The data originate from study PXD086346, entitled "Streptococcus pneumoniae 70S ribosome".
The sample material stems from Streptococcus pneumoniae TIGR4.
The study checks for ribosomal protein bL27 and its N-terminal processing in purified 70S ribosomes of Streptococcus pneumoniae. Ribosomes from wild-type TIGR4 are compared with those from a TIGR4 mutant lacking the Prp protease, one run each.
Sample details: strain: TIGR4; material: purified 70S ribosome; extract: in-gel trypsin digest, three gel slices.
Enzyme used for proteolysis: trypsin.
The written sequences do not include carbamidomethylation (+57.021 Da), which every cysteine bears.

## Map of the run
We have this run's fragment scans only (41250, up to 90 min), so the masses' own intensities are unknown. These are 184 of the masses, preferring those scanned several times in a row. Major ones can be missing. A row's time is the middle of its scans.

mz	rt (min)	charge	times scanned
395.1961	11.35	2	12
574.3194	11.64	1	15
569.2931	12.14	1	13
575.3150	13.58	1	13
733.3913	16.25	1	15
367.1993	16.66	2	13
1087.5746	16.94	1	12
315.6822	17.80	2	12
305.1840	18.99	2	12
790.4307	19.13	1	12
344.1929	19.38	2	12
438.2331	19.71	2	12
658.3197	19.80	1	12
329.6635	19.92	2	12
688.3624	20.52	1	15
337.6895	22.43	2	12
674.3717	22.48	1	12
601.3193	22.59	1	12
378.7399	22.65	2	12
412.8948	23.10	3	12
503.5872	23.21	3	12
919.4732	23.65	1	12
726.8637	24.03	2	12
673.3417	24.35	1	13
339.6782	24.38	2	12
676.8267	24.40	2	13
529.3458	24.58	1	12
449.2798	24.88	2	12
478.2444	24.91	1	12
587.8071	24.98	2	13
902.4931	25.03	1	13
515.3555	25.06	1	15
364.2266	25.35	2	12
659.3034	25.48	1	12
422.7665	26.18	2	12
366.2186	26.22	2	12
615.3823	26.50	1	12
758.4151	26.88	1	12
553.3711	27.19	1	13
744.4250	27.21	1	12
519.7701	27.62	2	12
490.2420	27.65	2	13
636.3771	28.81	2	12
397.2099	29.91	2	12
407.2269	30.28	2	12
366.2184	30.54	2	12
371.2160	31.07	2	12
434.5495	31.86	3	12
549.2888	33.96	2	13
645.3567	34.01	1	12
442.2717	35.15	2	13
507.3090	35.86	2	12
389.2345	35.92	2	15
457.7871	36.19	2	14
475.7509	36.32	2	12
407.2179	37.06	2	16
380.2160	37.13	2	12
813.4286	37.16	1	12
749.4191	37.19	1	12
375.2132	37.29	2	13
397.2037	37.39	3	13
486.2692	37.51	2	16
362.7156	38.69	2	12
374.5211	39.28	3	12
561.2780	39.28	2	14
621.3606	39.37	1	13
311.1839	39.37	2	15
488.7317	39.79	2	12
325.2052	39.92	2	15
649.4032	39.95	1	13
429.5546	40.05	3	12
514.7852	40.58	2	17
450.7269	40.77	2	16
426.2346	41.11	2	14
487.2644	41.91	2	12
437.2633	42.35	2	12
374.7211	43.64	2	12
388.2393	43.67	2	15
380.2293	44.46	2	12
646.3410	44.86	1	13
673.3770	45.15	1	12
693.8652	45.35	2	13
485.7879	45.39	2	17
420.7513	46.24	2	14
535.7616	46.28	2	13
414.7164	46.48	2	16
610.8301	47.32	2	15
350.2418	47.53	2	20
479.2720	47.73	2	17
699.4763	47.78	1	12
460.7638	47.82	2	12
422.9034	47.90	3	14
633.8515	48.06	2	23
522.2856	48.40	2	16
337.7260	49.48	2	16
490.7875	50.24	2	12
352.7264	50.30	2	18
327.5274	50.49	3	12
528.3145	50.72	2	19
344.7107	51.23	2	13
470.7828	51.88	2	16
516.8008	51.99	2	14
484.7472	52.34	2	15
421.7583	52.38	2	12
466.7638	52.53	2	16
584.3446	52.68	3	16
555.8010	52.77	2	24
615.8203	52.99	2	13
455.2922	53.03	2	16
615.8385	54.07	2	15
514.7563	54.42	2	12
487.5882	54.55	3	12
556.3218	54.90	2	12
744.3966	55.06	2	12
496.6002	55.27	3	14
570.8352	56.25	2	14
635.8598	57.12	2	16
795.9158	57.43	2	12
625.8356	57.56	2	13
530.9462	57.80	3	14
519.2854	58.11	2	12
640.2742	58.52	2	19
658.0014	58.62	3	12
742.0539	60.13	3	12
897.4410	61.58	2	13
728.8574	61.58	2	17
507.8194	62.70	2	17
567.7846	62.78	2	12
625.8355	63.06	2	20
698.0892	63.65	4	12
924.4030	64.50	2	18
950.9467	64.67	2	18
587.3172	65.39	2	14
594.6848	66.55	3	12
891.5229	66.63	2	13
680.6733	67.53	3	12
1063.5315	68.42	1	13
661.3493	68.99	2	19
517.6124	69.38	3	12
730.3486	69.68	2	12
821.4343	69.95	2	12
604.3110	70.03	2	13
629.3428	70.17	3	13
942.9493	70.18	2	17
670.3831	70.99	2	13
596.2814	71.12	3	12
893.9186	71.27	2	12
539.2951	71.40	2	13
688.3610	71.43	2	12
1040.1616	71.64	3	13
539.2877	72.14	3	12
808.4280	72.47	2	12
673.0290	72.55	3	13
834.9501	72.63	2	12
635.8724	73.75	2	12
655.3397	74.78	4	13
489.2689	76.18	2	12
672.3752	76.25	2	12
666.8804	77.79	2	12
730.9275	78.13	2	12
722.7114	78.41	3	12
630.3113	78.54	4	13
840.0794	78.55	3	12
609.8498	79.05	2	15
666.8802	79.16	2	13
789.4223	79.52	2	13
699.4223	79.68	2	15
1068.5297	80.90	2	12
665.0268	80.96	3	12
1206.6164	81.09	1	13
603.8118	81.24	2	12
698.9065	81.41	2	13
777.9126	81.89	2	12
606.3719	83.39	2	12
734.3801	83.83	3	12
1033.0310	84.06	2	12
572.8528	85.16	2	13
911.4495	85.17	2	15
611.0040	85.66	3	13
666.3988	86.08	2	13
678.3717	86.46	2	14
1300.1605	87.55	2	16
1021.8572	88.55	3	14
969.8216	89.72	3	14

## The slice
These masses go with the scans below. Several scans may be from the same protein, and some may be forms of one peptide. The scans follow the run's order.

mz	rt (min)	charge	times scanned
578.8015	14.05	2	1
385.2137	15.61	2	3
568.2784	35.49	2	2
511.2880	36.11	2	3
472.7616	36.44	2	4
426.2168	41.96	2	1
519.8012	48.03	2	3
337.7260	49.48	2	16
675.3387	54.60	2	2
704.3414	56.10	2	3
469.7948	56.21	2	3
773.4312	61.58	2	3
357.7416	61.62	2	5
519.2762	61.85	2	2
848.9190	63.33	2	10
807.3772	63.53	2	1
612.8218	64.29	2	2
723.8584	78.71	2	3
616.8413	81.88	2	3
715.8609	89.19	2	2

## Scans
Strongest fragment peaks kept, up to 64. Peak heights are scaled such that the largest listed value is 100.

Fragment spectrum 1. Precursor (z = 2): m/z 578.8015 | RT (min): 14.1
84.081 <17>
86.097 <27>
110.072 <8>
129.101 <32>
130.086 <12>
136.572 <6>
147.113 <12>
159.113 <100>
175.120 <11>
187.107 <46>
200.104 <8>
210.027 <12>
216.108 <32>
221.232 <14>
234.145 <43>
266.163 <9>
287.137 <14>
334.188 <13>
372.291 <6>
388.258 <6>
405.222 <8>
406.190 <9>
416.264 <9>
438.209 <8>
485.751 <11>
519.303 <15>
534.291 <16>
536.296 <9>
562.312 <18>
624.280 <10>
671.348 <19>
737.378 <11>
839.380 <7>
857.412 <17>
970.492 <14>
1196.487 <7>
Assigned peaks: 147.113 y1, 234.145 y2, 406.190 y4, 534.291 y5, 671.348 y6, 857.412 y8, 970.492 y9, 485.751 y9²⁺, 187.107 b2, 129.101 y1-H2O, 130.086 y1-NH3, 159.113 a2, 266.163 int HK, 438.209 int HKGD, 84.081 immonium K-NH3, 86.097 immonium L/I, 110.072 immonium H
Possible peptides:
- SVLGEHKGDSK (confident, 99%)
From: Glycerol uptake facilitator protein (SP_1491, A0A0H2UQR5)

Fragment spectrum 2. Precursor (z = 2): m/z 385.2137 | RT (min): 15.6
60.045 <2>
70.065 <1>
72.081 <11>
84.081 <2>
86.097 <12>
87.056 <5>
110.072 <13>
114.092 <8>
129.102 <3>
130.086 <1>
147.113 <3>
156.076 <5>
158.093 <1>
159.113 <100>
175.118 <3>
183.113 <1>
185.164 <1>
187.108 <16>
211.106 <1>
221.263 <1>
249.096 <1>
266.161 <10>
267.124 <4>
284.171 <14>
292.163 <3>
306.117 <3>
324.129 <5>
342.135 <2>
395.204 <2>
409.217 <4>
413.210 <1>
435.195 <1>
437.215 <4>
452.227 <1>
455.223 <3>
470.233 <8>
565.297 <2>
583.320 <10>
Against scan 1, the neutral mass is about 387.18 Da lighter. Shared peaks include that scan's b2 and y1. Moved by the same mass, divided by the ion's charge: scan 1's y6 to 284.171 (y2 here), y8 to 470.233 (y4 here), y9 to 583.320 (y5 here), y9²⁺ to 292.163 (y5²⁺ here).
Assigned peaks: 147.113 y1, 284.171 y2, 413.210 y3, 470.233 y4, 583.320 y5, 292.163 y5²⁺, 187.108 b2, 129.102 y1-H2O, 130.086 y1-NH3, 266.161 y2-H2O, 395.204 y3-H2O, 452.227 y4-H2O, 60.045 a1, 159.113 a2, 306.117 int GEH-H2O, 324.129 int GEH, 437.215 int LGEH, 72.081 immonium V, 84.081 immonium K-NH3, 86.097 immonium L/I, 110.072 immonium H
Possible peptides:
- SVLGEHK (confident, 99%)
From: Glycerol uptake facilitator protein (SP_1491, A0A0H2UQR5)

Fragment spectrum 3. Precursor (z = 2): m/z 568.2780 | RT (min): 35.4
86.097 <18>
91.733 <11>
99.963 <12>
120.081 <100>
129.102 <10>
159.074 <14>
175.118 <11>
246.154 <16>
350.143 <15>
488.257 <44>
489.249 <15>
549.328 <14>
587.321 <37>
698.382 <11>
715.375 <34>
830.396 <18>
Assigned peaks: 175.118 y1, 246.154 y2, 488.257 y4, 587.321 y5, 715.375 y6, 830.396 y7, 489.249 y8²⁺, 159.074 b2, 120.081 immonium F
Possible peptides:
- ASFDQVNQAR (confident, 99%)
From: DNA ligase (ligA, Q97QT2)

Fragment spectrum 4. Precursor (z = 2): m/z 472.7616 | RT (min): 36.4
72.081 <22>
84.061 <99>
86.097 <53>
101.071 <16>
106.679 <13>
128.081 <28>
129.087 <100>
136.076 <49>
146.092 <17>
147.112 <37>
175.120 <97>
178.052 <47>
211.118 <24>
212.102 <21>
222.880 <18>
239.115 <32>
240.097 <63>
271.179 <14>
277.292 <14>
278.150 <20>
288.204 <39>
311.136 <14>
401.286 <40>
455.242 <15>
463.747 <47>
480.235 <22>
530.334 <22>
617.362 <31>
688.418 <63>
Assigned peaks: 175.120 y1, 288.204 y2, 401.286 y3, 530.334 y4, 617.362 y5, 271.179 y2-NH3, 239.115 b2-H2O, 240.097 b2-NH3, 311.136 b3-NH3, 101.071 a1, 86.097 immonium L/I
Possible peptides:
- QQASELIR (confident, 99%)
From: Rqc2 homolog RqcH (rqcH, Q8DQ36)

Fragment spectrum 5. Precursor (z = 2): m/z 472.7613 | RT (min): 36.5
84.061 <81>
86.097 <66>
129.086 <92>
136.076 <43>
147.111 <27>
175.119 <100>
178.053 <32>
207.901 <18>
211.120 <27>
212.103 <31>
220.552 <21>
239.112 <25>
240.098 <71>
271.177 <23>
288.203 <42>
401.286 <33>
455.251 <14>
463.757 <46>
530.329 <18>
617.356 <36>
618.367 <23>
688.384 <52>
The same precursor as scan 4 and at about the same time. Recurring here: scan 4's y1, y2, y3, y4 and y5.
Assigned peaks: 175.119 y1, 288.203 y2, 401.286 y3, 530.329 y4, 617.356 y5, 271.177 y2-NH3, 239.112 b2-H2O, 240.098 b2-NH3, 463.757 precursor-H2O²⁺, 86.097 immonium L/I
Possible peptides:
- QQASELIR (confident, 99%)
From: Rqc2 homolog RqcH (rqcH, Q8DQ36)

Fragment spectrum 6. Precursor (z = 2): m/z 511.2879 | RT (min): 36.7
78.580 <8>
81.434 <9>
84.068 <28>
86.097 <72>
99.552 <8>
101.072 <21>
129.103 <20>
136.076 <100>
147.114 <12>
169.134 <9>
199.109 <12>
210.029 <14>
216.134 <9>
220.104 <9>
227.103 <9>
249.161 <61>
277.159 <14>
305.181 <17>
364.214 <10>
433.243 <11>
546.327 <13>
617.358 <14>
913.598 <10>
Assigned peaks: 147.114 y1, 305.181 y3, 433.243 y4, 546.327 y5, 617.358 y6, 277.159 b2, 129.103 y1-H2O, 216.134 y2-H2O, 364.214 y7-H2O²⁺, 249.161 a2, 86.097 immonium L/I, 101.072 immonium Q, 136.076 immonium Y
Possible peptides:
- LYQAIQASK (confident, 99%)
From: DNA ligase (ligA, Q97QT2)

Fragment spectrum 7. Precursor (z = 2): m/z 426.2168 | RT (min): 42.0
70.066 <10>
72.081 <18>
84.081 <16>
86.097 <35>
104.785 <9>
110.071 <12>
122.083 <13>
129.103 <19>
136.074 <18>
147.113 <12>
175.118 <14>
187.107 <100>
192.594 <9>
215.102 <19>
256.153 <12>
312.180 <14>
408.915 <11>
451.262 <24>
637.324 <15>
Assigned peaks: 175.118 y1, 451.262 y3, 637.324 y5, 215.102 b2, 187.107 a2, 72.081 immonium V, 86.097 immonium L/I, 136.074 immonium Y
Possible peptides:
- DVADIYR (likely, 65%)
From: DNA ligase (ligA, Q97QT2), if the peptide is right

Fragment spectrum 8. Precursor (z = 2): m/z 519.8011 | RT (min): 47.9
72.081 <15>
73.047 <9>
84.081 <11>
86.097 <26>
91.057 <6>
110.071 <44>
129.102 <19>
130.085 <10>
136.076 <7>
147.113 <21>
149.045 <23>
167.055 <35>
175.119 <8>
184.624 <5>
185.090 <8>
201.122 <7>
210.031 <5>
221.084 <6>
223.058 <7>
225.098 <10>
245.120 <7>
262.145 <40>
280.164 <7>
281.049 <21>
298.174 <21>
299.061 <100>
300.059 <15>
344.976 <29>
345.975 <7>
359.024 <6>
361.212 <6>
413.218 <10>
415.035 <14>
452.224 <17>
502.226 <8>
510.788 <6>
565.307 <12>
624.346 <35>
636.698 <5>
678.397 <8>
Assigned peaks: 147.113 y1, 361.212 y3, 225.098 b2, 452.224 b4, 565.307 b5, 678.397 b6, 129.102 y1-H2O, 130.085 y1-NH3, 510.788 precursor-H2O²⁺, 72.081 immonium V, 84.081 immonium K-NH3, 86.097 immonium L/I, 110.071 immonium H
Possible peptides:
- HSNILLVDK (confident, 99%)
From: Rqc2 homolog RqcH (rqcH, Q8DQ36)

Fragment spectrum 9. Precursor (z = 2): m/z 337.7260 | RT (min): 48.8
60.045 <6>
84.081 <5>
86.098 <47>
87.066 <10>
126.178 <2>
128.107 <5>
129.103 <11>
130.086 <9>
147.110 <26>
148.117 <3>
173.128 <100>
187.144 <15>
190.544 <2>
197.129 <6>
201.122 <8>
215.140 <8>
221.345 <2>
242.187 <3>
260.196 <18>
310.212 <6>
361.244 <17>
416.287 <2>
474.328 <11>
Assigned peaks: none
Possible peptides: none found

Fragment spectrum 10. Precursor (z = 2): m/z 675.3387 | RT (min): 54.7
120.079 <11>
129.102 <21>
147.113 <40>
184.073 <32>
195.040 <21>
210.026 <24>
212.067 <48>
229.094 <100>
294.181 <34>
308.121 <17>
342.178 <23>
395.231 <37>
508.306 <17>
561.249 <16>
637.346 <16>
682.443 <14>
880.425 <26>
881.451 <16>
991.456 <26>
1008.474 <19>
Assigned peaks: 147.113 y1, 294.181 y2, 395.231 y3, 508.306 y4, 637.346 y5, 880.425 y7, 229.094 b2, 342.178 b3, 129.102 y1-H2O, 991.456 y8-NH3, 212.067 b2-NH3, 120.079 immonium F
Possible peptides:
- NNLQNEELTFK (confident, 99%)
From: Rqc2 homolog RqcH (rqcH, Q8DQ36)

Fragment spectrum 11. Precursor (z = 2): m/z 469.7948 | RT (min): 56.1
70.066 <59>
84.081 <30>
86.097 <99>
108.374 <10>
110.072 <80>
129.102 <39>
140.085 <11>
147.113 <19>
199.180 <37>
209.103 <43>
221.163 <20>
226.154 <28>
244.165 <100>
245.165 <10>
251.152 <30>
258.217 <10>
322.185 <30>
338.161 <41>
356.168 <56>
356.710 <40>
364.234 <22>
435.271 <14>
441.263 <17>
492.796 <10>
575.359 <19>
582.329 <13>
Assigned peaks: 147.113 y1, 244.165 y2, 575.359 y5, 356.710 y6²⁺, 364.234 b3, 435.271 b4, 129.102 y1-H2O, 226.154 y2-H2O, 199.180 a2, 209.103 int HA, 251.152 int LH, 322.185 int LHA, 70.066 immonium P, 84.081 immonium K-NH3, 86.097 immonium L/I, 110.072 immonium H
Possible peptides:
- LLHAFLPK (confident, 99%)
From: Glycerol uptake facilitator protein (SP_1491, A0A0H2UQR5)

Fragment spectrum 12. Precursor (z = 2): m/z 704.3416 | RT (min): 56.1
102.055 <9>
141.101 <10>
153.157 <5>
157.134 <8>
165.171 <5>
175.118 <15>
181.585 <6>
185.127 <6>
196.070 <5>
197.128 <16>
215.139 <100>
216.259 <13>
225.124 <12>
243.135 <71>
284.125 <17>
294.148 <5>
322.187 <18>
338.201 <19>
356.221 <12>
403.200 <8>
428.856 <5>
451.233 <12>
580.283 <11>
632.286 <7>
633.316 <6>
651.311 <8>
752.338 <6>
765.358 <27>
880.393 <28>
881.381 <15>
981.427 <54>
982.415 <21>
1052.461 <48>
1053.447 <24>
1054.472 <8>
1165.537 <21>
Assigned peaks: 175.118 y1, 322.187 y2, 451.233 y3, 580.283 y4, 651.311 y5, 765.358 y6, 880.393 y7, 981.427 y8, 1052.461 y9, 1165.537 y10, 243.135 b2, 356.221 b3, 225.124 b2-H2O, 102.055 a1, 215.139 a2
Possible peptides:
- ELLATDNAEEFR (confident, 99%)
From: Rqc2 homolog RqcH (rqcH, Q8DQ36)

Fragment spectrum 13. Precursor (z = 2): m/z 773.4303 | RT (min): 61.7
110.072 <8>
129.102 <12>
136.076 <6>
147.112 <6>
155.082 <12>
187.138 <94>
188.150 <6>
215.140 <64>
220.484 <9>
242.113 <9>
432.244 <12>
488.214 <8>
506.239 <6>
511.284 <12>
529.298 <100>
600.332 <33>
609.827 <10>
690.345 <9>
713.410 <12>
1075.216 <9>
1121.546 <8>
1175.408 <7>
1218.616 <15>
Assigned peaks: 147.112 y1, 432.244 y4, 529.298 y5, 600.332 y6, 713.410 y7, 1218.616 y12, 609.827 y12²⁺, 215.140 b2, 129.102 y1-H2O, 511.284 y5-H2O, 155.082 int PG, 242.113 int PGS, 136.076 immonium Y
Possible peptides:
- TLLPGSTYIAPPSTK (confident, 99%)
From: a variant or close relative of Rqc2 homolog RqcH (rqcH, Q8DQ36)

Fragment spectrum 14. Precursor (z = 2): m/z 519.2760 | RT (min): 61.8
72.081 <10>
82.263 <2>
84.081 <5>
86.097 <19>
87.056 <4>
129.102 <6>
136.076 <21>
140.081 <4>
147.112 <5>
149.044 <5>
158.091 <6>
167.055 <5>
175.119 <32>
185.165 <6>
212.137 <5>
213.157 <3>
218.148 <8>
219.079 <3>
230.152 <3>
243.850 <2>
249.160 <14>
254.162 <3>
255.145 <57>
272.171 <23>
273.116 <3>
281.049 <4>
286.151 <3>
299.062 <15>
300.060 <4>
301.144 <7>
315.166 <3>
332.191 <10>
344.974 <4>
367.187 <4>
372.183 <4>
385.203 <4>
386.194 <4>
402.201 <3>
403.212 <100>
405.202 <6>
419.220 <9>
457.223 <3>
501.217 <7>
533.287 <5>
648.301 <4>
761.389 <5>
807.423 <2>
Assigned peaks: 175.119 y1, 533.287 y4, 648.301 y5, 761.389 y6, 158.091 y1-NH3, 286.151 y2-NH3, 249.160 a2, 72.081 immonium V, 86.097 immonium L/I, 136.076 immonium Y
Possible peptides:
- YLLDMVQR (confident, 98%)
From: Cof family protein (SP_0286, A0A0H2UNE6)

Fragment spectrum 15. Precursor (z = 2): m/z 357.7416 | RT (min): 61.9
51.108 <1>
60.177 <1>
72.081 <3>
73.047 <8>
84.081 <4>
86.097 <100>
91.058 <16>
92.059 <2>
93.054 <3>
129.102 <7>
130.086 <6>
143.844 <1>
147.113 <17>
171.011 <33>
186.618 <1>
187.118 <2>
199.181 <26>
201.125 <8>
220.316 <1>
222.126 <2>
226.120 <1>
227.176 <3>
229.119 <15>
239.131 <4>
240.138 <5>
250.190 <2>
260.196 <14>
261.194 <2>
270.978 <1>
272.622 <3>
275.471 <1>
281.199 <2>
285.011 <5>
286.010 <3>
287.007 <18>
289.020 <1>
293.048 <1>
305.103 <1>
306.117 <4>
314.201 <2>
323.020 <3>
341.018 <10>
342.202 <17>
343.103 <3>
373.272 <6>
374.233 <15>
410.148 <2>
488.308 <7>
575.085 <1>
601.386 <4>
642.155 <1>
Assigned peaks: none
Possible peptides: unidentified

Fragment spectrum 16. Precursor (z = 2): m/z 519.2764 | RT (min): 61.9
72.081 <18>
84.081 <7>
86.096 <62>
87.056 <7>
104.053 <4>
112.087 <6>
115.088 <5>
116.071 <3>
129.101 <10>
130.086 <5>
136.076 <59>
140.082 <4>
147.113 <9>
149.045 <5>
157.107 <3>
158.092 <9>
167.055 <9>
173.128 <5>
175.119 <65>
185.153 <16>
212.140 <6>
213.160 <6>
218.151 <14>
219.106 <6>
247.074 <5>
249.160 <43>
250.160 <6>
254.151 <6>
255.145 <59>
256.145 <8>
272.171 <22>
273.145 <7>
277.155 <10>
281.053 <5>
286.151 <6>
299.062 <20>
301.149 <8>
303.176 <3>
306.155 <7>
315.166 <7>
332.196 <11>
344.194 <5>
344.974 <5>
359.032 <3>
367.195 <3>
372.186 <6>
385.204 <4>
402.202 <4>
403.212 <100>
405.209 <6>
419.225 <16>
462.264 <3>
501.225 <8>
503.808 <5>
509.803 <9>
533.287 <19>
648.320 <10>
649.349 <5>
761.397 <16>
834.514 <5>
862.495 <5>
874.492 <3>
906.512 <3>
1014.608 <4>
The same precursor as scan 14 and at about the same time. The peaks in common include scan 14's y1, y4 and y6.
Assigned peaks: 175.119 y1, 303.176 y2, 533.287 y4, 648.320 y5, 761.397 y6, 277.155 b2, 157.107 y1-H2O, 158.092 y1-NH3, 286.151 y2-NH3, 249.160 a2, 72.081 immonium V, 86.096 immonium L/I, 104.053 immonium M, 112.087 immonium R-NH3, 136.076 immonium Y
Possible peptides:
- YLLDMVQR (confident, 99%)
From: Cof family protein (SP_0286, A0A0H2UNE6)

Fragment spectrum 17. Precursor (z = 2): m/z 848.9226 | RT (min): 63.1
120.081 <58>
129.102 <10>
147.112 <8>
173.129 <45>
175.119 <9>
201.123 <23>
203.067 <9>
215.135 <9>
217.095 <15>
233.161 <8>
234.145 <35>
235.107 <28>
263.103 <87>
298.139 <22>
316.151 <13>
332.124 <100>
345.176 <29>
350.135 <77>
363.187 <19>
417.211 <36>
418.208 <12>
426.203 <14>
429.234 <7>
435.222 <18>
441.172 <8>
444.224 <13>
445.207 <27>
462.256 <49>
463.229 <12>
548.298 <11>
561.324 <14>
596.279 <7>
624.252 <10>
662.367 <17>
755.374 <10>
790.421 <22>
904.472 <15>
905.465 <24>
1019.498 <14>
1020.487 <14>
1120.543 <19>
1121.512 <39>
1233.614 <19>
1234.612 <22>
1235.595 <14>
Assigned peaks: none
Possible peptides: unassigned
Part of the spectrum fits: FDSILTDNGATVVESK (2+, m/z 848.43): 147.112 y1, 234.145 y2, 263.103 b2, 350.135 b3, 363.187 y3, 462.256 y4, 561.324 y5, 662.367 y6, 904.472 y9, 1019.498 y10, 1120.543 y11

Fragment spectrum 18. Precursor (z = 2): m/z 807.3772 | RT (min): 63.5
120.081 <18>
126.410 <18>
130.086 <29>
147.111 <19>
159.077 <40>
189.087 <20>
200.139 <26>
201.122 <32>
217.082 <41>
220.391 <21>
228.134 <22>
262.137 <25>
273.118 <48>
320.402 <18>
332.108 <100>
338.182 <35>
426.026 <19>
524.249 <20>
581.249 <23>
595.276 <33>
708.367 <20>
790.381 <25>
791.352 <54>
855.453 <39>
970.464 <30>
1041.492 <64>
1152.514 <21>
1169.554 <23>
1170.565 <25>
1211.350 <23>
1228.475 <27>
Assigned peaks: 338.182 y2, 524.249 y4, 595.276 y5, 708.367 y6, 970.464 y8, 1041.492 y9, 1169.554 y10, 217.082 b2, 332.108 b3, 1152.514 y10-NH3, 189.087 a2, 120.081 immonium F, 1170.565 y10 M+1
Possible peptides:
- SEDIQADFIAGEYR (confident, 99%)
From: Cof family protein (SP_0286, A0A0H2UNE6)

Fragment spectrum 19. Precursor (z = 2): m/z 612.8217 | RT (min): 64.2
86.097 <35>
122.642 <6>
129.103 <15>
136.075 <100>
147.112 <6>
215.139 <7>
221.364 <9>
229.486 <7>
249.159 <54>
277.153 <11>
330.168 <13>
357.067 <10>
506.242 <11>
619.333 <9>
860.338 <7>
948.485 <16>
Assigned peaks: 147.112 y1, 506.242 y4, 619.333 y5, 948.485 y8, 277.153 b2, 129.103 y1-H2O, 249.159 a2, 215.139 int LT, 86.097 immonium L/I, 136.075 immonium Y
Possible peptides:
- YLTDLIEETK (probable, 90%)
From: Rqc2 homolog RqcH (rqcH, Q8DQ36)

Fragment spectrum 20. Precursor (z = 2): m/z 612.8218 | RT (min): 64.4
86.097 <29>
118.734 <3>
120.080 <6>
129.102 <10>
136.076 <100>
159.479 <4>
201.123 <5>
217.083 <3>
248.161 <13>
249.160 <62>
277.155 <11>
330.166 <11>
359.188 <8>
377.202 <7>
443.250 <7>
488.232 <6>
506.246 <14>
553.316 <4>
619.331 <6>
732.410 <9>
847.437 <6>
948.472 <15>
The same precursor as scan 19 and at about the same time. Shared peaks include that scan's b2, y4, y5 and y8.
Assigned peaks: 248.161 y2, 377.202 y3, 506.246 y4, 619.331 y5, 732.410 y6, 847.437 y7, 948.472 y8, 277.155 b2, 129.102 y1-H2O, 359.188 y3-H2O, 488.232 y4-H2O, 249.160 a2, 217.083 int TD, 330.166 int LTD, 443.250 int LTDL, 86.097 immonium L/I, 136.076 immonium Y
Possible peptides:
- YLTDLIEETK (confident, 99%)
From: Rqc2 homolog RqcH (rqcH, Q8DQ36)

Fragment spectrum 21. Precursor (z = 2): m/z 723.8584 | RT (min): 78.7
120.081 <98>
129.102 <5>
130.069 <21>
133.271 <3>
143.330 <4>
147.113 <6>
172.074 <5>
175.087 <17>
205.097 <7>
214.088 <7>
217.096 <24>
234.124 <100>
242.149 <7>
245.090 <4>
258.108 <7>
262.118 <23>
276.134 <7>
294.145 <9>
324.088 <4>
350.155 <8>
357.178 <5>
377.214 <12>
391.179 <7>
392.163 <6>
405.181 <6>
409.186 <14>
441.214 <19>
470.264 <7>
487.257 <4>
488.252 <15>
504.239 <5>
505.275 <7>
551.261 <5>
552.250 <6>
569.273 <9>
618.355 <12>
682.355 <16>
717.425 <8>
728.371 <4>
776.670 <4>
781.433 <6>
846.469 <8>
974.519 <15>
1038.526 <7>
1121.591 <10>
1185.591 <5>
Assigned peaks: 147.113 y1, 294.145 y2, 441.214 y3, 569.273 y4, 682.355 y5, 781.433 y6, 1038.526 y9, 1185.591 y10, 262.118 b2, 409.186 b3, 129.102 y1-H2O, 377.214 y3-CH4SO, 505.275 y4-CH4SO, 551.261 y4-H2O, 552.250 y4-NH3, 618.355 y5-CH4SO, 717.425 y6-CH4SO, 846.469 y7-CH4SO, 1121.591 y10-CH4SO, 245.090 b2-NH3, 391.179 b3-H2O, 392.163 b3-NH3, 234.124 a2, 205.097 int FG, 242.149 int LQ, 258.108 int GAE, 276.134 int QF, 357.178 int GAEV, 120.081 immonium F
Possible peptides:
- NFFGAEVLQFM[Oxidation]K (likely, 80%)
- NFFGAEVLQYMK (unlikely, 15%)
From: Glycerol uptake facilitator protein (SP_1491, A0A0H2UQR5), if the peptide is right

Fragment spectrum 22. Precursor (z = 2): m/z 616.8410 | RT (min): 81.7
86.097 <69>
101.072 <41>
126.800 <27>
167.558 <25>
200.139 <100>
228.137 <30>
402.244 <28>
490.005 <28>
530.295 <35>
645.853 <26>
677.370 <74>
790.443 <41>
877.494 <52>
Assigned peaks: 402.244 y4, 530.295 y5, 677.370 y6, 790.443 y7, 877.494 y8, 228.137 b2, 200.139 a2, 86.097 immonium L/I, 101.072 immonium Q
Possible peptides:
- NLQSLFQGLGR (confident, 99%)
From: Rqc2 homolog RqcH (rqcH, Q8DQ36)

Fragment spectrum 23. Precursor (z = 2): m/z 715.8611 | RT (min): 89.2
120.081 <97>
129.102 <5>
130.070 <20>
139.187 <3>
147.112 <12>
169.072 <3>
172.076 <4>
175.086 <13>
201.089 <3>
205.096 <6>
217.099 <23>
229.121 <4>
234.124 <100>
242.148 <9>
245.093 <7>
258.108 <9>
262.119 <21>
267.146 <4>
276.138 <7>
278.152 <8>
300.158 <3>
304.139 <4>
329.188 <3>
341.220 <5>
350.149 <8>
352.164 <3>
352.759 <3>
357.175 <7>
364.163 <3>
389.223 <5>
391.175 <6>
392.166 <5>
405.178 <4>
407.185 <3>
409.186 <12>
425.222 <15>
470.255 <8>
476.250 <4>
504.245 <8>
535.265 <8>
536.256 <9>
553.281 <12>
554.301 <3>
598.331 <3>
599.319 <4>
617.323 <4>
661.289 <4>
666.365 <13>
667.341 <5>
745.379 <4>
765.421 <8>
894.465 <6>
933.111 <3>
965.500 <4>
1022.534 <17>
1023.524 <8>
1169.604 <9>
Assigned peaks: 147.112 y1, 278.152 y2, 425.222 y3, 553.281 y4, 666.365 y5, 765.421 y6, 894.465 y7, 965.500 y8, 1022.534 y9, 1169.604 y10, 262.119 b2, 409.186 b3, 129.102 y1-H2O, 535.265 y4-H2O, 536.256 y4-NH3, 245.093 b2-NH3, 391.175 b3-H2O, 392.166 b3-NH3, 234.124 a2, 205.096 int FG, 242.148 int LQ, 258.108 int GAE, 341.220 int VLQ, 352.164 int FFG, 357.175 int GAEV, 405.178 int FGAE, 120.081 immonium F
Possible peptides:
- NFFGAEVLQFMK (confident, 99%)
From: Glycerol uptake facilitator protein (SP_1491, A0A0H2UQR5)

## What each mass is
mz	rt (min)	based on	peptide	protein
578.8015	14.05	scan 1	SVLGEHKGDSK	Glycerol uptake facilitator protein (A0A0H2UQR5)
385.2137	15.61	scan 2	SVLGEHK	Glycerol uptake facilitator protein (A0A0H2UQR5)
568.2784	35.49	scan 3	ASFDQVNQAR	ligA
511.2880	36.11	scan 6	LYQAIQASK	ligA
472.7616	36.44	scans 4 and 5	QQASELIR	rqcH
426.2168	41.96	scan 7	DVADIYR (uncertain)	ligA, if the peptide is right
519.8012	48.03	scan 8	HSNILLVDK	rqcH
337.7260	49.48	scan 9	no label	-
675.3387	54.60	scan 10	NNLQNEELTFK	rqcH
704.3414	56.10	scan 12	ELLATDNAEEFR	rqcH
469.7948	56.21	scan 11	LLHAFLPK	Glycerol uptake facilitator protein (A0A0H2UQR5)
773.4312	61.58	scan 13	TLLPGSTYIAPPSTK	a variant or close relative of rqcH
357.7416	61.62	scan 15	no label	-
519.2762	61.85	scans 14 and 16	YLLDMVQR	Cof family protein (A0A0H2UNE6)
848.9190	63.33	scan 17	no label	-
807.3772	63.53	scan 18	SEDIQADFIAGEYR	Cof family protein (A0A0H2UNE6)
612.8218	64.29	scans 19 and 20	YLTDLIEETK	rqcH
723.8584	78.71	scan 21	NFFGAEVLQFM[Oxidation]K (uncertain)	Glycerol uptake facilitator protein (A0A0H2UQR5), if the peptide is right
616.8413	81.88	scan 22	NLQSLFQGLGR	rqcH
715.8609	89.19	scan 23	NFFGAEVLQFMK	Glycerol uptake facilitator protein (A0A0H2UQR5)

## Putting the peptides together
- Scans 1, 2, 11 and 23: 4 peptides of Glycerol uptake facilitator protein (SP_1491, A0A0H2UQR5). These scans cover residues 168-179 and 244-262 of its 289 residues. Scan 21 may belong here too.
- Scans 3 and 6: 2 peptides of DNA ligase (ligA, Q97QT2). These scans cover residues 170-179 and 482-490 of its 652 residues. Scan 7 may belong here too.
- Scans 4, 5, 8, 10, 12, 13, 19, 20 and 22: 7 peptides of Rqc2 homolog RqcH (rqcH, Q8DQ36) or of its close relatives.
- Scans 14, 16 and 18: 2 peptides of Cof family protein (SP_0286, A0A0H2UNE6). These scans cover residues 90-111 of its 270 residues.